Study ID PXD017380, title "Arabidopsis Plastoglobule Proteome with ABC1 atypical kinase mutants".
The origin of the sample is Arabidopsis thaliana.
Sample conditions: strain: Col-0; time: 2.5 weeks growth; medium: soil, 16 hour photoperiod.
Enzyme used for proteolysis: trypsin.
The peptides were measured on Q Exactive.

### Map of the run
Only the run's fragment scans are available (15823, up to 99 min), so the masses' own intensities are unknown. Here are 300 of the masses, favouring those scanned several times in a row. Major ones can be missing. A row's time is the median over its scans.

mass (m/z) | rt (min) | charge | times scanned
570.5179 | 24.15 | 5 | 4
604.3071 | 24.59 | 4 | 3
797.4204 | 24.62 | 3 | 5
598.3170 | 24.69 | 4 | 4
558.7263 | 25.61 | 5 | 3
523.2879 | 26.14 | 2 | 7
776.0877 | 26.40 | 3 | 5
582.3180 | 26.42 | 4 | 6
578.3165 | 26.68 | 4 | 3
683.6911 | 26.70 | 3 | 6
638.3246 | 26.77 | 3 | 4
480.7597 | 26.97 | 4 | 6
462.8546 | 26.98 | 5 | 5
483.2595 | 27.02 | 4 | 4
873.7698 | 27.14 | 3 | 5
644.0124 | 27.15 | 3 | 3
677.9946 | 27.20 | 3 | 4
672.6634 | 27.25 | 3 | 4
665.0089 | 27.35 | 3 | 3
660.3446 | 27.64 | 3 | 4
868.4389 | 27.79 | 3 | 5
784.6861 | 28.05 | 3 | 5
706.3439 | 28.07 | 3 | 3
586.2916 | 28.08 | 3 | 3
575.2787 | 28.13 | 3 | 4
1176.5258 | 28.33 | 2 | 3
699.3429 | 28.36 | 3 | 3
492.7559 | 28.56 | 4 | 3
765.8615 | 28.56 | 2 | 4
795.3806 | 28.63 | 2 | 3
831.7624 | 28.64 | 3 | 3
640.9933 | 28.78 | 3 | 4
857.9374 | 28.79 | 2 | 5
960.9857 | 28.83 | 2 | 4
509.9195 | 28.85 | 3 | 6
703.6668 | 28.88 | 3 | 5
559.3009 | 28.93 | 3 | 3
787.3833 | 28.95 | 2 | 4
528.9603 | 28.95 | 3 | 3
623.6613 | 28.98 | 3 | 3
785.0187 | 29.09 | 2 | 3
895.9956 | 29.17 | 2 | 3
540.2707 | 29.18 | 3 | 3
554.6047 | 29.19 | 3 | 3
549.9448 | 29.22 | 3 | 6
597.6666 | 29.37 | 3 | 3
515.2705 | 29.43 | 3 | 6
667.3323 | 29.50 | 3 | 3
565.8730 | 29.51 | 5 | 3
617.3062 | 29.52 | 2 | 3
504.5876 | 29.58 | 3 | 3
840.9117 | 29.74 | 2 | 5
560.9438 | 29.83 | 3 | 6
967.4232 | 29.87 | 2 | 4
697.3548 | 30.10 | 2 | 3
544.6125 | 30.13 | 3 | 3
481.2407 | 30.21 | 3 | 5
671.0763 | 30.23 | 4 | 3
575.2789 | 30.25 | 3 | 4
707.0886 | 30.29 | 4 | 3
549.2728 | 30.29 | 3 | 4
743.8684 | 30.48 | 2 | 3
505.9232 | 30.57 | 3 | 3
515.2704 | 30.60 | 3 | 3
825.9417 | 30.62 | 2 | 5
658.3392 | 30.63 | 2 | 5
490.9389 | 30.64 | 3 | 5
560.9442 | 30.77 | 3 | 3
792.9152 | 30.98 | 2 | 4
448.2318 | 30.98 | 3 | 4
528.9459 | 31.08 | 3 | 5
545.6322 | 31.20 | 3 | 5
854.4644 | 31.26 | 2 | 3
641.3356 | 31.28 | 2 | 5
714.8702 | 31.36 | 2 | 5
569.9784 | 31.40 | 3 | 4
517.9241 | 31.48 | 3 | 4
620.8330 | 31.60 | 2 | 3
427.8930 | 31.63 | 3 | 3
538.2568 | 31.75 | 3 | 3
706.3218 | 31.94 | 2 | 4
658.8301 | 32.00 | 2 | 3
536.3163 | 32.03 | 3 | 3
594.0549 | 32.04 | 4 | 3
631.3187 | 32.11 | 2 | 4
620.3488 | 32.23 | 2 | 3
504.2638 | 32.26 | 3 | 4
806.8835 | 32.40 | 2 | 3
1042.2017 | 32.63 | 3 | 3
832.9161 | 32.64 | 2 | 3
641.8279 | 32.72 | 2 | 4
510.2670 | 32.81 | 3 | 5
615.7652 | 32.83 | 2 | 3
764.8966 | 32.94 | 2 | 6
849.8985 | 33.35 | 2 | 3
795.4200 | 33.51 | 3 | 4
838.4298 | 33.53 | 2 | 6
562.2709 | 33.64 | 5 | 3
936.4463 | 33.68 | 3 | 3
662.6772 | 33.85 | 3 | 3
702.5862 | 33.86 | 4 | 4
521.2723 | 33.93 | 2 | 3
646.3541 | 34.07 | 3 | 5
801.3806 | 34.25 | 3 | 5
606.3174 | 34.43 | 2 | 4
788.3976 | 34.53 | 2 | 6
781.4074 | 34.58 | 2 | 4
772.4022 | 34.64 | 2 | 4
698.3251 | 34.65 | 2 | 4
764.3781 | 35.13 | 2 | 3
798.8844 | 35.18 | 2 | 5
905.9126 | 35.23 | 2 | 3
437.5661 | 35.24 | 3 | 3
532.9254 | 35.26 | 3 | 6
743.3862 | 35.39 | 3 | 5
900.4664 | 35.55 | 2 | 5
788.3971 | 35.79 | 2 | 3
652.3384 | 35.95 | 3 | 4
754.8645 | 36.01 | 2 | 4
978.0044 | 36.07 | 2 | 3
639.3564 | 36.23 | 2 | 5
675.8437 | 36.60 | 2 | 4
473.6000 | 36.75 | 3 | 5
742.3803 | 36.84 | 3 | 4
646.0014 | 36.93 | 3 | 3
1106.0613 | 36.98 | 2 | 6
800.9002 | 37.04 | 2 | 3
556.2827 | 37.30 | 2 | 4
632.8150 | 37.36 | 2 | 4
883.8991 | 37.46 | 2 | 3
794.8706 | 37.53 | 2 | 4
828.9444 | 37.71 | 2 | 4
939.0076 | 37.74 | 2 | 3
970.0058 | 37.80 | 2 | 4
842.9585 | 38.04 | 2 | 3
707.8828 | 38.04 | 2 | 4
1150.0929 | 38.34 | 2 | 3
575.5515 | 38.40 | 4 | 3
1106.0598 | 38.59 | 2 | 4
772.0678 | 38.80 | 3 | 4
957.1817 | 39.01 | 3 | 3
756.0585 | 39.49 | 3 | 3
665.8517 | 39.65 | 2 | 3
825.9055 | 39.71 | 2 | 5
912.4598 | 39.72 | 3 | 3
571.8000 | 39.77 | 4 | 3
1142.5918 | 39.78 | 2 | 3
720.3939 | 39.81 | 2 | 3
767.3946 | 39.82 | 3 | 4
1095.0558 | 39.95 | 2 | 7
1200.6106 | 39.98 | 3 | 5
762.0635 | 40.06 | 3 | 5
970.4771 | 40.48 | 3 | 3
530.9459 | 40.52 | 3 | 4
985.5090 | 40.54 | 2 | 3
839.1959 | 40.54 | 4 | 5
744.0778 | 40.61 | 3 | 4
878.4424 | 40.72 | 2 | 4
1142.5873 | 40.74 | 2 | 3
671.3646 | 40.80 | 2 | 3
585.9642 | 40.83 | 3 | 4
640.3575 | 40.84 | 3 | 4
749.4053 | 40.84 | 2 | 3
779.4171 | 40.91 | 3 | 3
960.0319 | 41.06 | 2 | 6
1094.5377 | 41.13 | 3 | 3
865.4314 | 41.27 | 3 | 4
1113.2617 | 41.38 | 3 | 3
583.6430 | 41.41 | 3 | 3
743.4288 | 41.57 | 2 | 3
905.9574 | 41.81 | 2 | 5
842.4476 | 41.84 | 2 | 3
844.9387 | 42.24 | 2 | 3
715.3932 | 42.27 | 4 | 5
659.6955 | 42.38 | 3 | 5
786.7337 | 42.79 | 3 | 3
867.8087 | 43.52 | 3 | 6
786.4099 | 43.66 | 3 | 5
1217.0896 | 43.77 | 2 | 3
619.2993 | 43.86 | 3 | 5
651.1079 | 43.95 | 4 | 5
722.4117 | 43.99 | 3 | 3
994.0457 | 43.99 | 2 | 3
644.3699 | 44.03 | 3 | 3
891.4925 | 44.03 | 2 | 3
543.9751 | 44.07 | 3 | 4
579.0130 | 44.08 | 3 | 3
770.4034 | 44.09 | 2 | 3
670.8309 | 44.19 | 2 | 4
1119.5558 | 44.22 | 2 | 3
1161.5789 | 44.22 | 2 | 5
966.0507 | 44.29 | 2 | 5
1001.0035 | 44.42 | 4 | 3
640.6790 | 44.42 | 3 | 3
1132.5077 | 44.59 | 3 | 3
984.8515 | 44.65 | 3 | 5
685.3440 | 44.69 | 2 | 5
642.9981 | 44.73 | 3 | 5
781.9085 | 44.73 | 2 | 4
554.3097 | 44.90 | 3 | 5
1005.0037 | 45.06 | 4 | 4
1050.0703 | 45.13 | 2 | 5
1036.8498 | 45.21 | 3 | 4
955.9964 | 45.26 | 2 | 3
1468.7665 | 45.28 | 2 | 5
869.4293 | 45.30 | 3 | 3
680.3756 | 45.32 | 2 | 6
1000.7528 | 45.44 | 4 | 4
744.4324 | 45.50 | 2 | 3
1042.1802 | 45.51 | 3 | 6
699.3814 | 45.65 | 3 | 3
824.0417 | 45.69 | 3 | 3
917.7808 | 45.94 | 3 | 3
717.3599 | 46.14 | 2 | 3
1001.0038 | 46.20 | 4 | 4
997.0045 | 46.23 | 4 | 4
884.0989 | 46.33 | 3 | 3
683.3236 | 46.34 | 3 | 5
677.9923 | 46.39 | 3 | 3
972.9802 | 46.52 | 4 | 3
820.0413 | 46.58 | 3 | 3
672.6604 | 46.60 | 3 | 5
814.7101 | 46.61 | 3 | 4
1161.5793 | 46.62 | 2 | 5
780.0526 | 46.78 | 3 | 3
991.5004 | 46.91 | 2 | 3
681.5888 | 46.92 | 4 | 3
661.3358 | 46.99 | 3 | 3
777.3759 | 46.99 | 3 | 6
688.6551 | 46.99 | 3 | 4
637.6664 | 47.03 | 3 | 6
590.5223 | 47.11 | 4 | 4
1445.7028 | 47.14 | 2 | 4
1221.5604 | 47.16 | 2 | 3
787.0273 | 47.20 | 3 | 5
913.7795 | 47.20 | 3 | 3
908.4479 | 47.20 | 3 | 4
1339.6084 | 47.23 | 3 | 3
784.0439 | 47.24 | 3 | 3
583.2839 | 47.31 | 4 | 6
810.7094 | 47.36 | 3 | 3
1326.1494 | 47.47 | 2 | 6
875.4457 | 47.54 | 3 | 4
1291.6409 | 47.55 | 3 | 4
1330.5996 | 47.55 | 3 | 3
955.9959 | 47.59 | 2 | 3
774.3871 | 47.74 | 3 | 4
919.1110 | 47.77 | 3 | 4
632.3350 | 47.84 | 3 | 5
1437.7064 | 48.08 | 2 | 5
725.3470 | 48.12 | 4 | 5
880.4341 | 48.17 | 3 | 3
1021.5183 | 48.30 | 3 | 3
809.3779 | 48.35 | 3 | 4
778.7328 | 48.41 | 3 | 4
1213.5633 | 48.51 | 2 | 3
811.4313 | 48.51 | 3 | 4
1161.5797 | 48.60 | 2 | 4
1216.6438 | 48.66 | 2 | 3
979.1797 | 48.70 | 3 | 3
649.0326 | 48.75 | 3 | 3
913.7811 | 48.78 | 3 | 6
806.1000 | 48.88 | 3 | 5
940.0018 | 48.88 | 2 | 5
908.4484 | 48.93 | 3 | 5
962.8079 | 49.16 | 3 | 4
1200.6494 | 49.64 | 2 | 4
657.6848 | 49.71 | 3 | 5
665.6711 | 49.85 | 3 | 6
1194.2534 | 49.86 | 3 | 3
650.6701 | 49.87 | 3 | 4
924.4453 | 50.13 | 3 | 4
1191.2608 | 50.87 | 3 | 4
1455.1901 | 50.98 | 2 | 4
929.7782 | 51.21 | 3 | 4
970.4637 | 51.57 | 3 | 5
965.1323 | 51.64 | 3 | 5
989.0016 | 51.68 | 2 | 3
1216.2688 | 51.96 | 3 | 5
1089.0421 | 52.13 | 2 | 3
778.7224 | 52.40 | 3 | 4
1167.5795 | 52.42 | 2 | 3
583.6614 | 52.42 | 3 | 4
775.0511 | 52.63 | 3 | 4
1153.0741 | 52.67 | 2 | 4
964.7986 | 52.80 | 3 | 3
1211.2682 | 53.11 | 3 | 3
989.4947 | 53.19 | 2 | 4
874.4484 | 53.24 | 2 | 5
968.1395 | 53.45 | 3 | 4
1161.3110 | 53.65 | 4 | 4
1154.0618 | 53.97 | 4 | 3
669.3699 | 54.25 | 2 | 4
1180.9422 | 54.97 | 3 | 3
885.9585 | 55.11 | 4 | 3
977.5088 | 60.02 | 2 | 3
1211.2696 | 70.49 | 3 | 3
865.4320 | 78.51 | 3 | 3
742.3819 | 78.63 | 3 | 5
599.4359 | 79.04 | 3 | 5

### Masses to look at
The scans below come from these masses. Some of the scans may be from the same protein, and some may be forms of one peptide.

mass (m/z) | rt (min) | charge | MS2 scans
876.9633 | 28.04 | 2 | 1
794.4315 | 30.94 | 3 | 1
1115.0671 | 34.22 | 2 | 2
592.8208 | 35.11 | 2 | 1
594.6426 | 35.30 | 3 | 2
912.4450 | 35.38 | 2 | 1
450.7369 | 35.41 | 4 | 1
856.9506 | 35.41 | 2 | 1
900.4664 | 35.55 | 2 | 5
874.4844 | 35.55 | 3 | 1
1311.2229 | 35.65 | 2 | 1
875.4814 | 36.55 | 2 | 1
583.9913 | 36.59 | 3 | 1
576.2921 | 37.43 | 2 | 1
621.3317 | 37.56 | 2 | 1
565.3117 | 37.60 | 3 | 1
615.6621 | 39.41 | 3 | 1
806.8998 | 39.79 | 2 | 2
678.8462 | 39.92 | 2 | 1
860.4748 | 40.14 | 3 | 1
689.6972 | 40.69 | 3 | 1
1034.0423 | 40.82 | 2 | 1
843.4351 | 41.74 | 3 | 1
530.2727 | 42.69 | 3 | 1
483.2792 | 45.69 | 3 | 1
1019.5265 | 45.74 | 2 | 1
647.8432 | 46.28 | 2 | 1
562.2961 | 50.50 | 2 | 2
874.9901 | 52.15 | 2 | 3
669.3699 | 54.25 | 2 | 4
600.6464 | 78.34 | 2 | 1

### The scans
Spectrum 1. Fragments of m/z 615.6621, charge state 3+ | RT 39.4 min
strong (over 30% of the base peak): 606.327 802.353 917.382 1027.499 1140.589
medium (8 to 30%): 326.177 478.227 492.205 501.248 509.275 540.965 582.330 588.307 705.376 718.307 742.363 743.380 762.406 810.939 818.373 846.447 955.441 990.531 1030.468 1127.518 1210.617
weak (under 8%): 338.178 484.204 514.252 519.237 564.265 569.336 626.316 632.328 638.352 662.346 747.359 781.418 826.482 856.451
Potential peptides:
* KPDQLC(cam)LGDLVPFTNK, very likely, 90%
Source protein: Methionine aminopeptidase (AT9943_LOCUS1132, A0A7G2DUE0)
Annotation: y4 at 509.275, b9^2 at 514.252, b5 at 582.330, y5 at 606.327, y11^2 at 632.328, b6 at 742.363, y9 at 990.531, b9 at 1027.499, b10 at 1140.589

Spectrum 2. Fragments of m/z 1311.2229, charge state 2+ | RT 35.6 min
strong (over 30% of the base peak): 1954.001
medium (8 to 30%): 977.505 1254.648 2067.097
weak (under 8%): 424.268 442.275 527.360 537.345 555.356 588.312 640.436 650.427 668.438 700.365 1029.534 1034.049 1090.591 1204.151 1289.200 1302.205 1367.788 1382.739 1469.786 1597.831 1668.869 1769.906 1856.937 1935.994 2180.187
Potential peptides:
* TLGGILLPSTAQSKPQGGEVVAVGEGR, near certain, 99%
Source protein: 20 kDa chaperonin, chloroplastic (CPN20, O65282)
Annotation: a6 at 527.360, b6-H2O at 537.345, b6 at 555.356, y6 at 588.312, a7 at 640.436, b7-H2O at 650.427, b7 at 668.438, y20^2 at 977.505, y11 at 1029.534, y21^2 at 1034.049, y22^2 at 1090.591, y25^2 at 1204.151, y13 at 1254.648, prec-H2O^2 at 1302.205, b14 at 1367.788, y14 at 1382.739, y15 at 1469.786, y16 at 1597.831, y17 at 1668.869, y18 at 1769.906, y19 at 1856.937, y20-H2O at 1935.994, y20 at 1954.001, y21 at 2067.097, y22 at 2180.187

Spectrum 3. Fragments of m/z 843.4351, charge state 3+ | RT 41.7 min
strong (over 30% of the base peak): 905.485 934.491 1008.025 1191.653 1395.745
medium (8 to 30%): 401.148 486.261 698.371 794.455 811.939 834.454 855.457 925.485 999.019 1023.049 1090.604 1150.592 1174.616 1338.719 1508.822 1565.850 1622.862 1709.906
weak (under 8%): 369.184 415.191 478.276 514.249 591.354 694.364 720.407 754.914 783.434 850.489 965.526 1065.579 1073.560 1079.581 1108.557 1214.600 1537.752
Potential peptides:
* VEDGIFGTSGGIGFTK(cam)ANELFVGR, very likely, 90%
Source protein: Photosystem II 22 kDa protein, chloroplastic (PSBS, Q9XF91)
Annotation: y4 at 478.276, a5 at 486.261, b5 at 514.249, y12^2 at 698.371, y6 at 720.407, y13^2 at 754.914, y14^2 at 783.434, y15^2 at 811.939, y7 at 834.454, y16^2 at 855.457, y8 at 905.485, y18-H2O^2 at 925.485, y18^2 at 934.491, y19-H2O^2 at 999.019, y19^2 at 1008.025, y9 at 1090.604, y22^2 at 1150.592, y10-NH3 at 1174.616, y10 at 1191.653, y11 at 1338.719, y12 at 1395.745, y13 at 1508.822, y14 at 1565.850, y15 at 1622.862, y16 at 1709.906

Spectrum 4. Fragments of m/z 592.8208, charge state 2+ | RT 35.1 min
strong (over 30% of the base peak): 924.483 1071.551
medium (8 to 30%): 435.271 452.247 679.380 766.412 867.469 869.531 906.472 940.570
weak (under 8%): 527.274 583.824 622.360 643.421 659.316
Potential peptides:
* IFGTSGGIGFTK, near certain, 99%
Source protein: Photosystem II 22 kDa protein, chloroplastic (PSBS, Q9XF91)
Annotation: y11-H2O^2 at 527.274, y6 at 622.360, y7 at 679.380, y8 at 766.412, y9 at 867.469, y10-H2O at 906.472, y10 at 924.483, y11 at 1071.551

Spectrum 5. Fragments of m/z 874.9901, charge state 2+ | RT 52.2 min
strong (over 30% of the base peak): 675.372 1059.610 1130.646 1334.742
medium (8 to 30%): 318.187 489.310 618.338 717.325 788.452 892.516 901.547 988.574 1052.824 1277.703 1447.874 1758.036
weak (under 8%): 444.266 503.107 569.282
Potential peptides:
* VAMIGFAASLLGEALTGK, near certain, 99%
Source protein: Photosystem II 22 kDa protein, chloroplastic (PSBS, Q9XF91)
Annotation: y5 at 489.310, y6 at 618.338, y7 at 675.372, y8 at 788.452, y9 at 901.547, y10 at 988.574, y11 at 1059.610, y12 at 1130.646, y13 at 1277.703, y14 at 1334.742

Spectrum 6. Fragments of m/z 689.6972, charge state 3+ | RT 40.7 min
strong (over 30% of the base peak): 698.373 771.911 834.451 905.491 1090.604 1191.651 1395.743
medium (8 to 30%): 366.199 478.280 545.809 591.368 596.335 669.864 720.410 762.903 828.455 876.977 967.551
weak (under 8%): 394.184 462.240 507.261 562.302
Potential peptides:
* EQGPLFGFTK(cam)ANELFVGR, likely, 75%
Source protein: Photosystem II 22 kDa protein, chloroplastic (PSBS, Q9XF91), if the peptide is right
Annotation: y4 at 478.280, b5-H2O at 507.261, y9^2 at 545.809, int. PLFGF at 562.302, y5 at 591.368, y10^2 at 596.335, y11^2 at 669.864, y12^2 at 698.373, y6 at 720.410, y13-H2O^2 at 762.903, y13^2 at 771.911, y14^2 at 828.455, y7 at 834.451, y15^2 at 876.977, y8 at 905.491, y9 at 1090.604, y10 at 1191.651, y12 at 1395.743

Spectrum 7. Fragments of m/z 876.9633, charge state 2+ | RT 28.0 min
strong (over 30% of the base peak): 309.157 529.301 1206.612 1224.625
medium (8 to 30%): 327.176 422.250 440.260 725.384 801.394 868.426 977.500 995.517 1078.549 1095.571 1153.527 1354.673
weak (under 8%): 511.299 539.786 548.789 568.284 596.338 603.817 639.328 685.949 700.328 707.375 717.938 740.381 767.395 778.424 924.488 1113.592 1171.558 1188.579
Potential peptides:
* EVKPAAEAQATQPGATIA, very likely, 90%
Source protein: Methionine aminopeptidase (AT9943_LOCUS1132, A0A7G2DUE0)
Annotation: y6 at 529.301, b11-H2O^2 at 539.786, b11^2 at 548.789, b6 at 596.338, b12-H2O^2 at 603.817, b7-H2O at 707.375, b7 at 725.384, y8-H2O at 740.381, b16-NH3^2 at 767.395, b8-H2O at 778.424, b9 at 924.488, b10-H2O at 977.500, b10 at 995.517, b11-H2O at 1078.549, b12-H2O at 1206.612, b12 at 1224.625

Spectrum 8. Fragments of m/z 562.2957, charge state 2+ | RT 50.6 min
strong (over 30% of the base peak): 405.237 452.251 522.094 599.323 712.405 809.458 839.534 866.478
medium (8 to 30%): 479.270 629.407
Potential peptides:
* EQGPLFGFTK, near certain, 99%
Source protein: Photosystem II 22 kDa protein, chloroplastic (PSBS, Q9XF91)
Annotation: y7^2 at 405.237, y4 at 452.251, y5 at 599.323, y6 at 712.405, y7 at 809.458, y8 at 866.478

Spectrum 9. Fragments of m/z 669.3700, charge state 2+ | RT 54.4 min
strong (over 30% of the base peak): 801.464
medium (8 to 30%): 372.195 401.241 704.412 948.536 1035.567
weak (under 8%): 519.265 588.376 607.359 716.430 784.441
Potential peptides: not identified

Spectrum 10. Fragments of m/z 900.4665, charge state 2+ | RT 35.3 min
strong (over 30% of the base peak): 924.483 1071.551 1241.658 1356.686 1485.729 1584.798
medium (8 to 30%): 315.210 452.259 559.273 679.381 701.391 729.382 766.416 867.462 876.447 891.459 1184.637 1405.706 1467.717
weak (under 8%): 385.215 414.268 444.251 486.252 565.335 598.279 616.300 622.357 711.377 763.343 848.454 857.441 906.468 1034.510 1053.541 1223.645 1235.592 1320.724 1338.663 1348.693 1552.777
Relative to scan 4, the neutral mass is about 615.29 Da heavier. Recurring here: that scan's y6, y7, y8, y9, y10 and y11.
Potential peptides:
* SKVEDGIFGTSGGIGFTK, near certain, 99%
Source protein: Photosystem II 22 kDa protein, chloroplastic (PSBS, Q9XF91)
Annotation: b4 at 444.251, y4 at 452.259, b5 at 559.273, y5 at 565.335, b6-H2O at 598.279, b6 at 616.300, y6 at 622.357, y7 at 679.381, a7 at 701.391, b7-H2O at 711.377, b7 at 729.382, y8 at 766.416, a8 at 848.454, y9 at 867.462, b8 at 876.447, prec-H2O^2 at 891.459, y10-H2O at 906.468, y10 at 924.483, b10 at 1034.510, y11-H2O at 1053.541, y11 at 1071.551, y12 at 1184.637, y13-H2O at 1223.645, b13 at 1235.592, y13 at 1241.658, y14-H2O at 1338.663, b14 at 1348.693, y14 at 1356.686, b15 at 1405.706, y15-H2O at 1467.717, y15 at 1485.729, b16 at 1552.777, y16 at 1584.798

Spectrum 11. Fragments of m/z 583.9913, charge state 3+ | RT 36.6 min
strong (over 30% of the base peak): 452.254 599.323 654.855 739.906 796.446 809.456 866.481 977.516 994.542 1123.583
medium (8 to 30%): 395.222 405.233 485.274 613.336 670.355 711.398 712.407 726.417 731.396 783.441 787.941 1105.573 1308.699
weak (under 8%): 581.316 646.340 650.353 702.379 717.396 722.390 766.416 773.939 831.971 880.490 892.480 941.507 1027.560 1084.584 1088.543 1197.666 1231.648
Against scan 8, this peptide measures about 626.38 Da heavier. Shared peaks include scan 8's y4, y5, y6, y7, y7^2 and y8.
Potential peptides:
* SALGLK(cam)EQGPLFGFTK, very likely, 90%
Source protein: Photosystem II 22 kDa protein, chloroplastic (PSBS, Q9XF91)
Annotation: y7^2 at 405.233, y4 at 452.254, int. GLK(cam)E at 485.274, y5-H2O at 581.316, y5 at 599.323, y11-NH3^2 at 646.340, y11^2 at 654.855, y12^2 at 711.398, y6 at 712.407, y13-NH3^2 at 731.396, y13^2 at 739.906, y14-NH3^2 at 787.941, y14^2 at 796.446, y7 at 809.456, y15^2 at 831.971, y8 at 866.481, b9 at 941.507, y9-NH3 at 977.516, y9 at 994.542, y10-H2O at 1105.573, y10 at 1123.583, y11 at 1308.699

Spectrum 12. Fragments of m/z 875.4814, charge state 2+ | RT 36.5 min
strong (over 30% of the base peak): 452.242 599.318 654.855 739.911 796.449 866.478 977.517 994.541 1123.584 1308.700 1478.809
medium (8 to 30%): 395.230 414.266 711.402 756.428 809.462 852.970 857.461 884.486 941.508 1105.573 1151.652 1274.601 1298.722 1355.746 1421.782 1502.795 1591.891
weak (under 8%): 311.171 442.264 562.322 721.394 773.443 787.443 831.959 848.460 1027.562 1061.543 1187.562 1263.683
Same neutral mass as scan 11, at another charge and at about the same time. Recurring here: scan 11's y9, y10, y11, y11^2, y12^2, y13^2, y14^2 and y15^2.
Potential peptides:
* SALGLK(cam)EQGPLFGFTK, very likely, 90%
Source protein: Photosystem II 22 kDa protein, chloroplastic (PSBS, Q9XF91)
Annotation: b4-H2O at 311.171, y3 at 395.230, b5 at 442.264, y5 at 599.318, y11^2 at 654.855, y12^2 at 711.402, y13^2 at 739.911, b7 at 756.428, y14-H2O^2 at 787.443, y14^2 at 796.449, y7 at 809.462, y15^2 at 831.959, y8-H2O at 848.460, y8 at 866.478, b8 at 884.486, b9 at 941.508, y9-NH3 at 977.517, y9 at 994.541, y10-H2O at 1105.573, y10 at 1123.584, b11 at 1151.652, b12 at 1298.722, y11 at 1308.700, b13 at 1355.746, y12 at 1421.782, y13 at 1478.809, b14 at 1502.795, y14 at 1591.891

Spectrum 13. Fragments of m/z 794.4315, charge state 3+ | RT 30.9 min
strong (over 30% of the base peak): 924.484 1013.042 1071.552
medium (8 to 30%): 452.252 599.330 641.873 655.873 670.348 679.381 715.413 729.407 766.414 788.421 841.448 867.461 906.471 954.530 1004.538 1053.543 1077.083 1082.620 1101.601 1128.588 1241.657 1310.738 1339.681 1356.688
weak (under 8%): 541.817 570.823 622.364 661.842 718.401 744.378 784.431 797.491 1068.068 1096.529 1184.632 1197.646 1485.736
Compared with scan 10, the neutral mass is about 581.35 Da heavier. Shared peaks include scan 10's y8, y9, y10, y11, y12, y13, y14 and y15. Shifted by that mass: scan 10's b6 to 1197.646 (b11 here), b7 to 1310.738 (b12 here).
Potential peptides:
* VEKPKSKVEDGIFGTSGGIGFTK, near certain, 99%
Source protein: Photosystem II 22 kDa protein, chloroplastic (PSBS, Q9XF91)
Annotation: y4 at 452.252, b10^2 at 570.823, b11^2 at 599.330, y6 at 622.364, b12^2 at 655.873, y7 at 679.381, b13^2 at 729.407, y8 at 766.414, b7 at 797.491, y9 at 867.461, y10-H2O at 906.471, y10 at 924.484, y20^2 at 1013.042, y11-H2O at 1053.543, y11 at 1071.552, y21^2 at 1077.083, y12 at 1184.632, b11 at 1197.646, y13 at 1241.657, b12 at 1310.738, y14 at 1356.688, y15 at 1485.736

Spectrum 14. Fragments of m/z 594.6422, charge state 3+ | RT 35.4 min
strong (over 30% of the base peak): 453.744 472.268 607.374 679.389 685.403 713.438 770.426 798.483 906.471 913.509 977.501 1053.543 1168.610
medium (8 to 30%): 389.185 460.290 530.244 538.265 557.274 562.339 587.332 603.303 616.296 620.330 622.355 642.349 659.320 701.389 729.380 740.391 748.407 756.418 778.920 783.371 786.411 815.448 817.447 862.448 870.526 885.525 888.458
Potential peptides:
* SKVEDGIFGTS(-h2o)GGIGFTK, long shot, 35%
Source protein: Photosystem II 22 kDa protein, chloroplastic (PSBS, Q9XF91), if the peptide is right
Annotation: y10^2 at 453.744, b6 at 616.296, y6 at 622.355, y7 at 679.389, a7 at 701.389, b7 at 729.380, y8 at 748.407, y10-H2O at 888.458, y10 at 906.471, y11 at 1053.543

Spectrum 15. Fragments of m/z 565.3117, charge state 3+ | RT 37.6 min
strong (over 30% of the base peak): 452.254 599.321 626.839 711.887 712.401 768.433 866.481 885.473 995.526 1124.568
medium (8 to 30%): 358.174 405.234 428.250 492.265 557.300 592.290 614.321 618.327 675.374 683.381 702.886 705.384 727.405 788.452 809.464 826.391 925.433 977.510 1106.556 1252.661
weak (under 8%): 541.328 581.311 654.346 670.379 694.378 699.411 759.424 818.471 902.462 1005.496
Compared with scan 12, this peptide measures about 56.03 Da lighter. Shared peaks include that scan's y5, y7 and y8. Shifted by that mass, divided by the ion's charge: that scan's b9 to 885.473, y11 to 1252.661, y11^2 to 626.839, y12^2 to 683.381, y13^2 to 711.887.
Potential peptides:
* SALGLKEQ(deam)GPLFGFTK, near certain, 99%
Source protein: Photosystem II 22 kDa protein, chloroplastic (PSBS, Q9XF91)
Annotation: y7^2 at 405.234, int. GLKE at 428.250, y4 at 452.254, y5-H2O at 581.311, y5 at 599.321, y11-NH3^2 at 618.327, y11^2 at 626.839, y12^2 at 683.381, b7 at 699.411, y13-H2O^2 at 702.886, y13^2 at 711.887, y6 at 712.401, y14-H2O^2 at 759.424, y14^2 at 768.433, y7 at 809.464, y8 at 866.481, b9 at 885.473, y9-H2O at 977.510, y9 at 995.526, y10-H2O at 1106.556, y10 at 1124.568, y11 at 1252.661

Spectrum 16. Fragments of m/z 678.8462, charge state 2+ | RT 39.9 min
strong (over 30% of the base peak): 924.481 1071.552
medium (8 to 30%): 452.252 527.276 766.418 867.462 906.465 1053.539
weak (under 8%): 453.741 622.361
Against scan 4, this peptide measures about 172.05 Da heavier. Recurring here: that scan's y6, y8, y9, y10 and y11.
Potential peptides:
* DGIFGTSGGIGFTK, very likely, 90%
Source protein: Photosystem II 22 kDa protein, chloroplastic (PSBS, Q9XF91)
Annotation: y4 at 452.252, y10-H2O^2 at 453.741, y11-H2O^2 at 527.276, y6 at 622.361, y8 at 766.418, y9 at 867.462, y10-H2O at 906.465, y10 at 924.481, y11-H2O at 1053.539, y11 at 1071.552

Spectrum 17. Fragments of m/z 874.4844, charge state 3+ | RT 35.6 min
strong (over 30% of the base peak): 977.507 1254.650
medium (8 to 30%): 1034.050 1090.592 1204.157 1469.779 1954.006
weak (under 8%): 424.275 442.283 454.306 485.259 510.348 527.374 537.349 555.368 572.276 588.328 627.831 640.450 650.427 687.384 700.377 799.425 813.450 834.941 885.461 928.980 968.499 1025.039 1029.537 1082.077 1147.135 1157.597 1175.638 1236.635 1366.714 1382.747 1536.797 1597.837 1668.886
Same neutral mass as scan 2, at another charge and at about the same time. Shared peaks include that scan's y15, y16, y17, y20, y20^2, y21^2, y22^2 and y25^2.
Potential peptides:
* TLGGILLPSTAQSKPQGGEVVAVGEGR, near certain, 99%
Source protein: 20 kDa chaperonin, chloroplastic (CPN20, O65282)
Annotation: y13^2 at 627.831, b7-H2O at 650.427, y7 at 687.384, y16^2 at 799.425, y17^2 at 834.941, y18^2 at 885.461, y19^2 at 928.980, y20-H2O^2 at 968.499, y20^2 at 977.507, y21-H2O^2 at 1025.039, y11 at 1029.537, y21^2 at 1034.050, y22-NH3^2 at 1082.077, y22^2 at 1090.592, y23^2 at 1147.135, y12 at 1157.597, y24^2 at 1175.638, y25^2 at 1204.157, y13-H2O at 1236.635, y13 at 1254.650, y14 at 1382.747, y15 at 1469.779, y16 at 1597.837, y17 at 1668.886, y20 at 1954.006

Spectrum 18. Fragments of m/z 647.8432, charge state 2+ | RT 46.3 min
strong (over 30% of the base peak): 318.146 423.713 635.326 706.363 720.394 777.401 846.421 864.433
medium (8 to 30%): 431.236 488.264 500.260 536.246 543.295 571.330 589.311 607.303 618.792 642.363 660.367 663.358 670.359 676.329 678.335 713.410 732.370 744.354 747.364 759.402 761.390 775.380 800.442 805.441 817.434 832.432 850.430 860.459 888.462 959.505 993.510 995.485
Potential peptides:
* VAM(ox)IGFAASLLGE, near certain, 99%
Source protein: Photosystem II 22 kDa protein, chloroplastic (PSBS, Q9XF91)
Annotation: b3 at 318.146, b4 at 431.236, b5 at 488.264, b6-CH4SO at 571.330, b6 at 635.326, b7-CH4SO at 642.363, y7 at 660.367, b7 at 706.363, b8 at 777.401, b9-H2O at 846.421, b9 at 864.433, b10-H2O at 959.505

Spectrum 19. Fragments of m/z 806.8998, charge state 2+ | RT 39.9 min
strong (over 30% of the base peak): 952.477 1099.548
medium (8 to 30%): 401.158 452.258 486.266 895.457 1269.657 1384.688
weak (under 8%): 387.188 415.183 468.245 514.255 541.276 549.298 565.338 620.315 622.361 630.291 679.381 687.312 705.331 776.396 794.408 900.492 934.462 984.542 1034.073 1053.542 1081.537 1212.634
Against scan 10, this peptide measures about 187.13 Da lighter. Shared peaks include scan 10's y4, y5, y6 and y7.
Potential peptides:
* VEDGIFGTS(fo)GGIGFTK, very likely, 90%
Source protein: Photosystem II 22 kDa protein, chloroplastic (PSBS, Q9XF91)
Annotation: int. EDGI at 415.183, y4 at 452.258, b5 at 514.255, y11-H2O^2 at 541.276, y5 at 565.338, y6 at 622.361, y7 at 679.381, y8-H2O at 776.396, y8 at 794.408, y9 at 895.457, y10-H2O at 934.462, y10 at 952.477, y11-H2O at 1081.537, y11 at 1099.548, y12 at 1212.634, y13 at 1269.657, y14 at 1384.688

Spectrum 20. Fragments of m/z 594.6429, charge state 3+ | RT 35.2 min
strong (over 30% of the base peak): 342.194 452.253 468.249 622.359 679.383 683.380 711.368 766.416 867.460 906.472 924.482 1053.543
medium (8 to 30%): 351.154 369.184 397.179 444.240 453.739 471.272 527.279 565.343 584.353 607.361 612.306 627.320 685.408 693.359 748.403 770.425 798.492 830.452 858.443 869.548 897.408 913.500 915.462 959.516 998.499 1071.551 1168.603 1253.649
Relative to scan 10, the neutral mass is about 18.01 Da lighter. Recurring here: that scan's y4, y5, y6, y7, y8, y9, y10 and y11. Moved by the same mass: that scan's b7 to 711.368, b8 to 858.443.
Potential peptides:
* SKVED(-h2o)GIFGTSGGIGFTK, likely, 65%
* S(-h2o)KVEDGIFGTSGGIGFTK, long shot, 10%
* SKVE(-h2o)DGIFGTSGGIGFTK, long shot, 5%
The peaks do not settle the modification site.
Source protein: Photosystem II 22 kDa protein, chloroplastic (PSBS, Q9XF91)
Annotation for the first candidate: b4 at 444.240, y4 at 452.253, y10-H2O^2 at 453.739, y11-H2O^2 at 527.279, y5 at 565.343, y6 at 622.359, y7 at 679.383, a7 at 683.380, b7-H2O at 693.359, b7 at 711.368, y8-H2O at 748.403, y8 at 766.416, b8 at 858.443, y9 at 867.460, y10-H2O at 906.472, b9 at 915.462, y10 at 924.482, b10-H2O at 998.499, y11-H2O at 1053.543, y11 at 1071.551

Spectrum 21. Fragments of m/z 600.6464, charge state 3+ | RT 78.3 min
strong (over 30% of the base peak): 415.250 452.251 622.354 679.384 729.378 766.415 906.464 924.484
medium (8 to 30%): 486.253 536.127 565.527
Same neutral mass as scan 10, at another charge, but 43 min later. The peaks in common include scan 10's b7, y4, y6, y7, y8 and y10.
Potential peptides:
* SKVEDGIFGTSGGIGFTK, very likely, 90%
Source protein: Photosystem II 22 kDa protein, chloroplastic (PSBS, Q9XF91)
Annotation: y4 at 452.251, y6 at 622.354, y7 at 679.384, b7 at 729.378, y8 at 766.415, y10-H2O at 906.464, y10 at 924.484

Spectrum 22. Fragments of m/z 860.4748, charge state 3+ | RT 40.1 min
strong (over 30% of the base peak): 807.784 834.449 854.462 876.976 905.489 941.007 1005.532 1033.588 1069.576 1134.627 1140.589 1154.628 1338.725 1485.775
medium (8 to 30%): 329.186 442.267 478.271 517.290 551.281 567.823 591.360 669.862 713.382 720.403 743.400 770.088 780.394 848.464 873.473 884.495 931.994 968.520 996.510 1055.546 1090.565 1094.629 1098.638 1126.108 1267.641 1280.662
Relative to scan 11, the neutral mass is about 829.45 Da heavier. Moved by the same mass, divided by the ion's charge: scan 11's y11^2 to 1069.576 (y19^2 here), y12^2 to 1126.108 (y20^2 here), y13^2 to 1154.628 (y21^2 here).
Potential peptides:
* SALGLKEQGPLFGFTKANELFVGR, near certain, 99%
Source protein: Photosystem II 22 kDa protein, chloroplastic (PSBS, Q9XF91)
Annotation: b4 at 329.186, b5 at 442.267, y4 at 478.271, y9^2 at 517.290, y10^2 at 567.823, y5 at 591.360, y12^2 at 669.862, y6 at 720.403, y13^2 at 743.400, y21^3 at 770.088, y22^3 at 807.784, y7 at 834.449, y15^2 at 848.464, prec-H2O^3 at 854.462, b17^2 at 873.473, y16^2 at 876.976, b9 at 884.495, y8 at 905.489, y17-H2O^2 at 931.994, y17^2 at 941.007, y18-H2O^2 at 996.510, y18^2 at 1005.532, y9 at 1033.588, y19^2 at 1069.576, b11 at 1094.629, y20^2 at 1126.108, y10 at 1134.627, y21^2 at 1154.628, y12 at 1338.725, y13 at 1485.775

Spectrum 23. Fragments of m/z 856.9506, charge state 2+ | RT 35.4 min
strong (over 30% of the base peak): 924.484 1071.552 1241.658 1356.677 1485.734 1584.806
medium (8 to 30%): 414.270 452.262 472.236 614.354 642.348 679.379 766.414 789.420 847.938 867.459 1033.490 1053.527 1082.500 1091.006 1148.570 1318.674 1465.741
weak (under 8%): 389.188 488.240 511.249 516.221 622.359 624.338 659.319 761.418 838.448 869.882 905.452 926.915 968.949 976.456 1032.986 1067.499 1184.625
Against scan 21, the neutral mass is about 87.03 Da lighter. The peaks in common include that scan's y6, y7, y8 and y10. Shifted by that mass: scan 21's b7 to 642.348 (b6 here).
Potential peptides:
* KVEDGIFGTSGGIGFTK, near certain, 99%
Source protein: Photosystem II 22 kDa protein, chloroplastic (PSBS, Q9XF91)
Annotation: b4 at 472.236, b5-H2O at 511.249, a6 at 614.354, y6 at 622.359, b6-H2O at 624.338, b6 at 642.348, y7 at 679.379, a7 at 761.418, y8 at 766.414, b7 at 789.420, prec-H2O^2 at 847.938, y9 at 867.459, y10 at 924.484, y11-H2O at 1053.527, y11 at 1071.552, b12 at 1148.570, y12 at 1184.625, y13 at 1241.658, b14 at 1318.674, y14 at 1356.677, b15 at 1465.741, y15 at 1485.734, y16 at 1584.806

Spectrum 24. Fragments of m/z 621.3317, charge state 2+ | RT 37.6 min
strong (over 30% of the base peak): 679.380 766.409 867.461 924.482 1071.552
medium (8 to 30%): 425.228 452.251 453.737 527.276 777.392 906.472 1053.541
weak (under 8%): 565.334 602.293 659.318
Relative to scan 4, the neutral mass is about 57.02 Da heavier. Recurring here: that scan's y7, y8, y9, y10 and y11.
Potential peptides:
* GIFGTSGGIGFTK, near certain, 99%
Source protein: Photosystem II 22 kDa protein, chloroplastic (PSBS, Q9XF91)
Annotation: y9-H2O^2 at 425.228, y4 at 452.251, y10-H2O^2 at 453.737, y11-H2O^2 at 527.276, y5 at 565.334, b7-H2O at 602.293, b8-H2O at 659.318, y7 at 679.380, y8 at 766.409, y9 at 867.461, y10-H2O at 906.472, y10 at 924.482, y11-H2O at 1053.541, y11 at 1071.552

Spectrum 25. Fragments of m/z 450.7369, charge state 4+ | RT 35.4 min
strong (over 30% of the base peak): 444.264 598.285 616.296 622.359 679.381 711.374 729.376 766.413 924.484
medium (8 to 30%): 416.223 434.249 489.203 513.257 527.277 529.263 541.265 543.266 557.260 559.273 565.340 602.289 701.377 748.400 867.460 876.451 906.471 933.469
The same neutral mass as scan 10, at another charge and at about the same time. The peaks in common include that scan's b7, b8, y5, y6, y7, y8, y9 and y10.
Potential peptides:
* SKVEDGIFGTSGGIGFTK, near certain, 99%
Source protein: Photosystem II 22 kDa protein, chloroplastic (PSBS, Q9XF91)
Annotation: y11-H2O^2 at 527.277, b5-H2O at 541.265, b5 at 559.273, y5 at 565.340, b6-H2O at 598.285, b6 at 616.296, y6 at 622.359, y7 at 679.381, b7-H2O at 711.374, b7 at 729.376, y8-H2O at 748.400, y8 at 766.413, y9 at 867.460, b8 at 876.451, y10-H2O at 906.471, y10 at 924.484, b9 at 933.469

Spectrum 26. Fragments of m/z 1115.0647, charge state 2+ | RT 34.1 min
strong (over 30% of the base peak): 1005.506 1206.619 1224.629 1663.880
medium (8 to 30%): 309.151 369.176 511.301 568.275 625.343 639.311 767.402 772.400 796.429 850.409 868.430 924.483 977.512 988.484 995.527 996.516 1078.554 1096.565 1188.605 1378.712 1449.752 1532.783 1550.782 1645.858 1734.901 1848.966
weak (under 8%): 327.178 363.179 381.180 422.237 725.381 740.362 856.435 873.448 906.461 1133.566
Relative to scan 7, this peptide measures about 476.20 Da heavier. Shared peaks include scan 7's b7, b9, b10 and b12. Shifted by that mass: scan 7's y6 to 1005.506 (y10 here).
Potential peptides:
* EVKPAAEAQATQPGATIANFTN, near certain, 99%
Source protein: Methionine aminopeptidase (AT9943_LOCUS1132, A0A7G2DUE0)
Annotation: y3 at 381.180, int. PAAEAQ at 568.275, b7 at 725.381, b8 at 796.429, b9-H2O at 906.461, b9 at 924.483, b10-H2O at 977.512, y10-NH3 at 988.484, b10 at 995.527, y10 at 1005.506, b11-H2O at 1078.554, b11 at 1096.565, y11 at 1133.566, b12-H2O at 1206.619, b12 at 1224.629, b14 at 1378.712, b15 at 1449.752, b16-H2O at 1532.783, b16 at 1550.782, b17-H2O at 1645.858, b17 at 1663.880, b18 at 1734.901, b19 at 1848.966

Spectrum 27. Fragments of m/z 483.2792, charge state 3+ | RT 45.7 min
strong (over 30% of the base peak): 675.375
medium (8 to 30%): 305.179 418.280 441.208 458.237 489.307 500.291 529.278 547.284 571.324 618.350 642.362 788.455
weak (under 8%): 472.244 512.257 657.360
Compared with scan 5, this peptide measures about 301.15 Da lighter. Recurring here: that scan's y5, y6, y7 and y8.
Potential peptides:
* IGFAASLLGEALTGK, very likely, 90%
Source protein: Photosystem II 22 kDa protein, chloroplastic (PSBS, Q9XF91)
Annotation: y3 at 305.179, y5 at 489.307, b6-H2O at 529.278, b6 at 547.284, y6 at 618.350, b7-H2O at 642.362, y7-H2O at 657.360, y7 at 675.375, y8 at 788.455

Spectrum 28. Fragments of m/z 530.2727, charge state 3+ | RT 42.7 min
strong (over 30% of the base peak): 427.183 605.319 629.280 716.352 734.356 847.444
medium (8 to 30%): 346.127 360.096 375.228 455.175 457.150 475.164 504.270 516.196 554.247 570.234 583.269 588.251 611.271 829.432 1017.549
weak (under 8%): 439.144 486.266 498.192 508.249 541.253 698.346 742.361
Potential peptides:
* EDDIVGILETEDIK, near certain, 99%
Source protein: 20 kDa chaperonin, chloroplastic (CPN20, O65282)
Annotation: int. TED at 346.127, y3 at 375.228, b4-H2O at 455.175, y4 at 504.270, b5-H2O at 554.247, y5 at 605.319, b6-H2O at 611.271, b6 at 629.280, y6-H2O at 716.352, y6 at 734.356, b7 at 742.361, y7-H2O at 829.432, y7 at 847.444, y9 at 1017.549

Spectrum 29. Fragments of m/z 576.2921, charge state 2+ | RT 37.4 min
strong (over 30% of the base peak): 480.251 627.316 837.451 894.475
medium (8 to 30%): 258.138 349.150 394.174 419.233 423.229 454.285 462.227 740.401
Against scan 8, the neutral mass is about 27.99 Da heavier. Shifted by that mass, divided by the ion's charge: scan 8's y4 to 480.251, y5 to 627.316, y6 to 740.401, y7 to 837.451, y7^2 to 419.233.
Potential peptides:
* EQGPLFGFT(fo)K, very likely, 85%
Source protein: Photosystem II 22 kDa protein, chloroplastic (PSBS, Q9XF91)
Annotation: b4-H2O at 394.174, y7^2 at 419.233, y3 at 423.229, y4-H2O at 462.227, y4 at 480.251, y5 at 627.316, y6 at 740.401, y7 at 837.451, y8 at 894.475

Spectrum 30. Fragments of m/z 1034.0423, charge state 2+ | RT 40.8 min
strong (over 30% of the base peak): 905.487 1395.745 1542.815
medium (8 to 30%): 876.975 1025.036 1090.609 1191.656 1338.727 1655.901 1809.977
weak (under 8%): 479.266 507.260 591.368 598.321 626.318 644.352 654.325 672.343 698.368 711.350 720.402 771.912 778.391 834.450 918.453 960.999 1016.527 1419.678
Relative to scan 22, the neutral mass is about 512.33 Da lighter. Shared peaks include that scan's y5, y6, y7 and y8.
Potential peptides:
* EQGPLFGFTK(cam)ANELFVGR, likely, 75%
Source protein: Photosystem II 22 kDa protein, chloroplastic (PSBS, Q9XF91), if the peptide is right
Annotation: b5-H2O at 507.260, y5 at 591.368, b6-H2O at 654.325, b6 at 672.343, y12^2 at 698.368, b7-H2O at 711.350, y6 at 720.402, y13^2 at 771.912, y7 at 834.450, y15^2 at 876.975, y8 at 905.487, y17-NH3^2 at 960.999, prec-H2O^2 at 1025.036, y9 at 1090.609, y10 at 1191.656, y11 at 1338.727, y12 at 1395.745, y13 at 1542.815, y14 at 1655.901, y16 at 1809.977

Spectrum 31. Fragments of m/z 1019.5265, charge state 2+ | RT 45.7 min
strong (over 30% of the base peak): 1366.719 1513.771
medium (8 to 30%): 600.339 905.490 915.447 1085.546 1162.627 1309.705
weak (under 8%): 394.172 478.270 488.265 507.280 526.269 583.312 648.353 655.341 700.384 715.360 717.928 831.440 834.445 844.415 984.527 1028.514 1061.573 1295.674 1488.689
Potential peptides:
* EQGPLFGFTK(fo)ANELFVGR, toss-up, 40%
Source protein: Photosystem II 22 kDa protein, chloroplastic (PSBS, Q9XF91), if the peptide is right
Annotation: b4-H2O at 394.172, y4 at 478.270, y11^2 at 655.341, y7 at 834.445, y8 at 905.490, y9 at 1061.573, y10 at 1162.627, y11 at 1309.705, y12 at 1366.719, y13 at 1513.771

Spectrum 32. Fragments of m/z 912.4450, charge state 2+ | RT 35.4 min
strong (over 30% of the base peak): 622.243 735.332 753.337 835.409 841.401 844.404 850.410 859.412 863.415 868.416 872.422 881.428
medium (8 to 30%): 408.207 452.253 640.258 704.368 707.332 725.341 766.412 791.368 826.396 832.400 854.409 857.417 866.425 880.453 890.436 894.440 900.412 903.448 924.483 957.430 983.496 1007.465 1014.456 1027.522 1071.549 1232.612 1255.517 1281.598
Potential peptides:
* SKVEDGIFGTSGGIGFTK + an aluminium ion in place of three protons (+23.958 Da) (site open), toss-up, 40%
Source protein: Photosystem II 22 kDa protein, chloroplastic (PSBS, Q9XF91), if the peptide is right
Annotation: y4 at 452.253, b6-H2O at 622.243, b6 at 640.258, a7 at 725.341, b7-H2O at 735.332, b7 at 753.337, y8 at 766.412, b8 at 900.412, prec-H2O^2 at 903.448, y10 at 924.483, b9 at 957.430, y11 at 1071.549

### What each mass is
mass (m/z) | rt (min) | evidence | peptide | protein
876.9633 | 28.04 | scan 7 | EVKPAAEAQATQPGATIA | Methionine aminopeptidase (A0A7G2DUE0)
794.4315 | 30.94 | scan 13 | VEKPKSKVEDGIFGTSGGIGFTK | PSBS
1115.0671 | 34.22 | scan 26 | EVKPAAEAQATQPGATIANFTN | Methionine aminopeptidase (A0A7G2DUE0)
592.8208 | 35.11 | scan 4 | IFGTSGGIGFTK | PSBS
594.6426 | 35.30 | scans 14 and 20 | SKVED(-h2o)GIFGTSGGIGFTK (site uncertain) | PSBS
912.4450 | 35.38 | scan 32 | SKVEDGIFGTSGGIGFTK and an aluminium ion in place of three protons (+23.958 Da), position not fixed by the fragments (only a guess) | PSBS, if the peptide is right
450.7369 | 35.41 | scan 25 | SKVEDGIFGTSGGIGFTK | PSBS
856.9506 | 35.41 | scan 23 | KVEDGIFGTSGGIGFTK | PSBS
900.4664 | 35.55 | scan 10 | SKVEDGIFGTSGGIGFTK | PSBS
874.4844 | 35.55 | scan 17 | TLGGILLPSTAQSKPQGGEVVAVGEGR | CPN20
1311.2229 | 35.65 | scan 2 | TLGGILLPSTAQSKPQGGEVVAVGEGR | CPN20
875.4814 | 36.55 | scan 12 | SALGLK(cam)EQGPLFGFTK | PSBS
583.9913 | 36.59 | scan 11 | SALGLK(cam)EQGPLFGFTK | PSBS
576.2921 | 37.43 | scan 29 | EQGPLFGFT(fo)K | PSBS
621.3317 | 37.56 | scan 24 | GIFGTSGGIGFTK | PSBS
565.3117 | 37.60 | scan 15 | SALGLKEQ(deam)GPLFGFTK | PSBS
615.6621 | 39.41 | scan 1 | KPDQLC(cam)LGDLVPFTNK | Methionine aminopeptidase (A0A7G2DUE0)
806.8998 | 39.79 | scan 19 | VEDGIFGTS(fo)GGIGFTK | PSBS
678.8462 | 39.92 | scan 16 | DGIFGTSGGIGFTK | PSBS
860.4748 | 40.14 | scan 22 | SALGLKEQGPLFGFTKANELFVGR | PSBS
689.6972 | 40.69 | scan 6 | EQGPLFGFTK(cam)ANELFVGR (uncertain) | PSBS, if the peptide is right
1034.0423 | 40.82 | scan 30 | EQGPLFGFTK(cam)ANELFVGR (uncertain) | PSBS, if the peptide is right
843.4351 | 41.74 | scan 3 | VEDGIFGTSGGIGFTK(cam)ANELFVGR | PSBS
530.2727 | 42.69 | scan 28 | EDDIVGILETEDIK | CPN20
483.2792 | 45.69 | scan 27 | IGFAASLLGEALTGK | PSBS
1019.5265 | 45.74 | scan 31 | EQGPLFGFTK(fo)ANELFVGR (only a guess) | PSBS, if the peptide is right
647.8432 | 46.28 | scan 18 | VAM(ox)IGFAASLLGE | PSBS
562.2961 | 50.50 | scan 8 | EQGPLFGFTK | PSBS
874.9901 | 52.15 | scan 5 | VAMIGFAASLLGEALTGK | PSBS
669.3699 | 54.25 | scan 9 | unassigned | -
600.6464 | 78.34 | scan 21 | SKVEDGIFGTSGGIGFTK | PSBS

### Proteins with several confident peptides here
- Scans 1, 7 and 26: 3 peptides of Methionine aminopeptidase (AT9943_LOCUS1132, A0A7G2DUE0). These scans cover residues 469-484 and 597-618 of its 618 residues.
- Scans 2, 17 and 28: 2 peptides of 20 kDa chaperonin, chloroplastic (CPN20, O65282). These scans cover residues 80-106 and 145-158 of its 253 residues.
- Scans 3, 4, 5, 8, 10, 11, 12, 13, 15, 16, 18, 19, 20, 21, 22, 23, 24, 25, 27 and 29: 14 peptides of Photosystem II 22 kDa protein, chloroplastic (PSBS, Q9XF91). These scans cover residues 65-113 and 176-199 of its 265 residues. Scans 6, 14, 30, 31 and 32 may belong here too.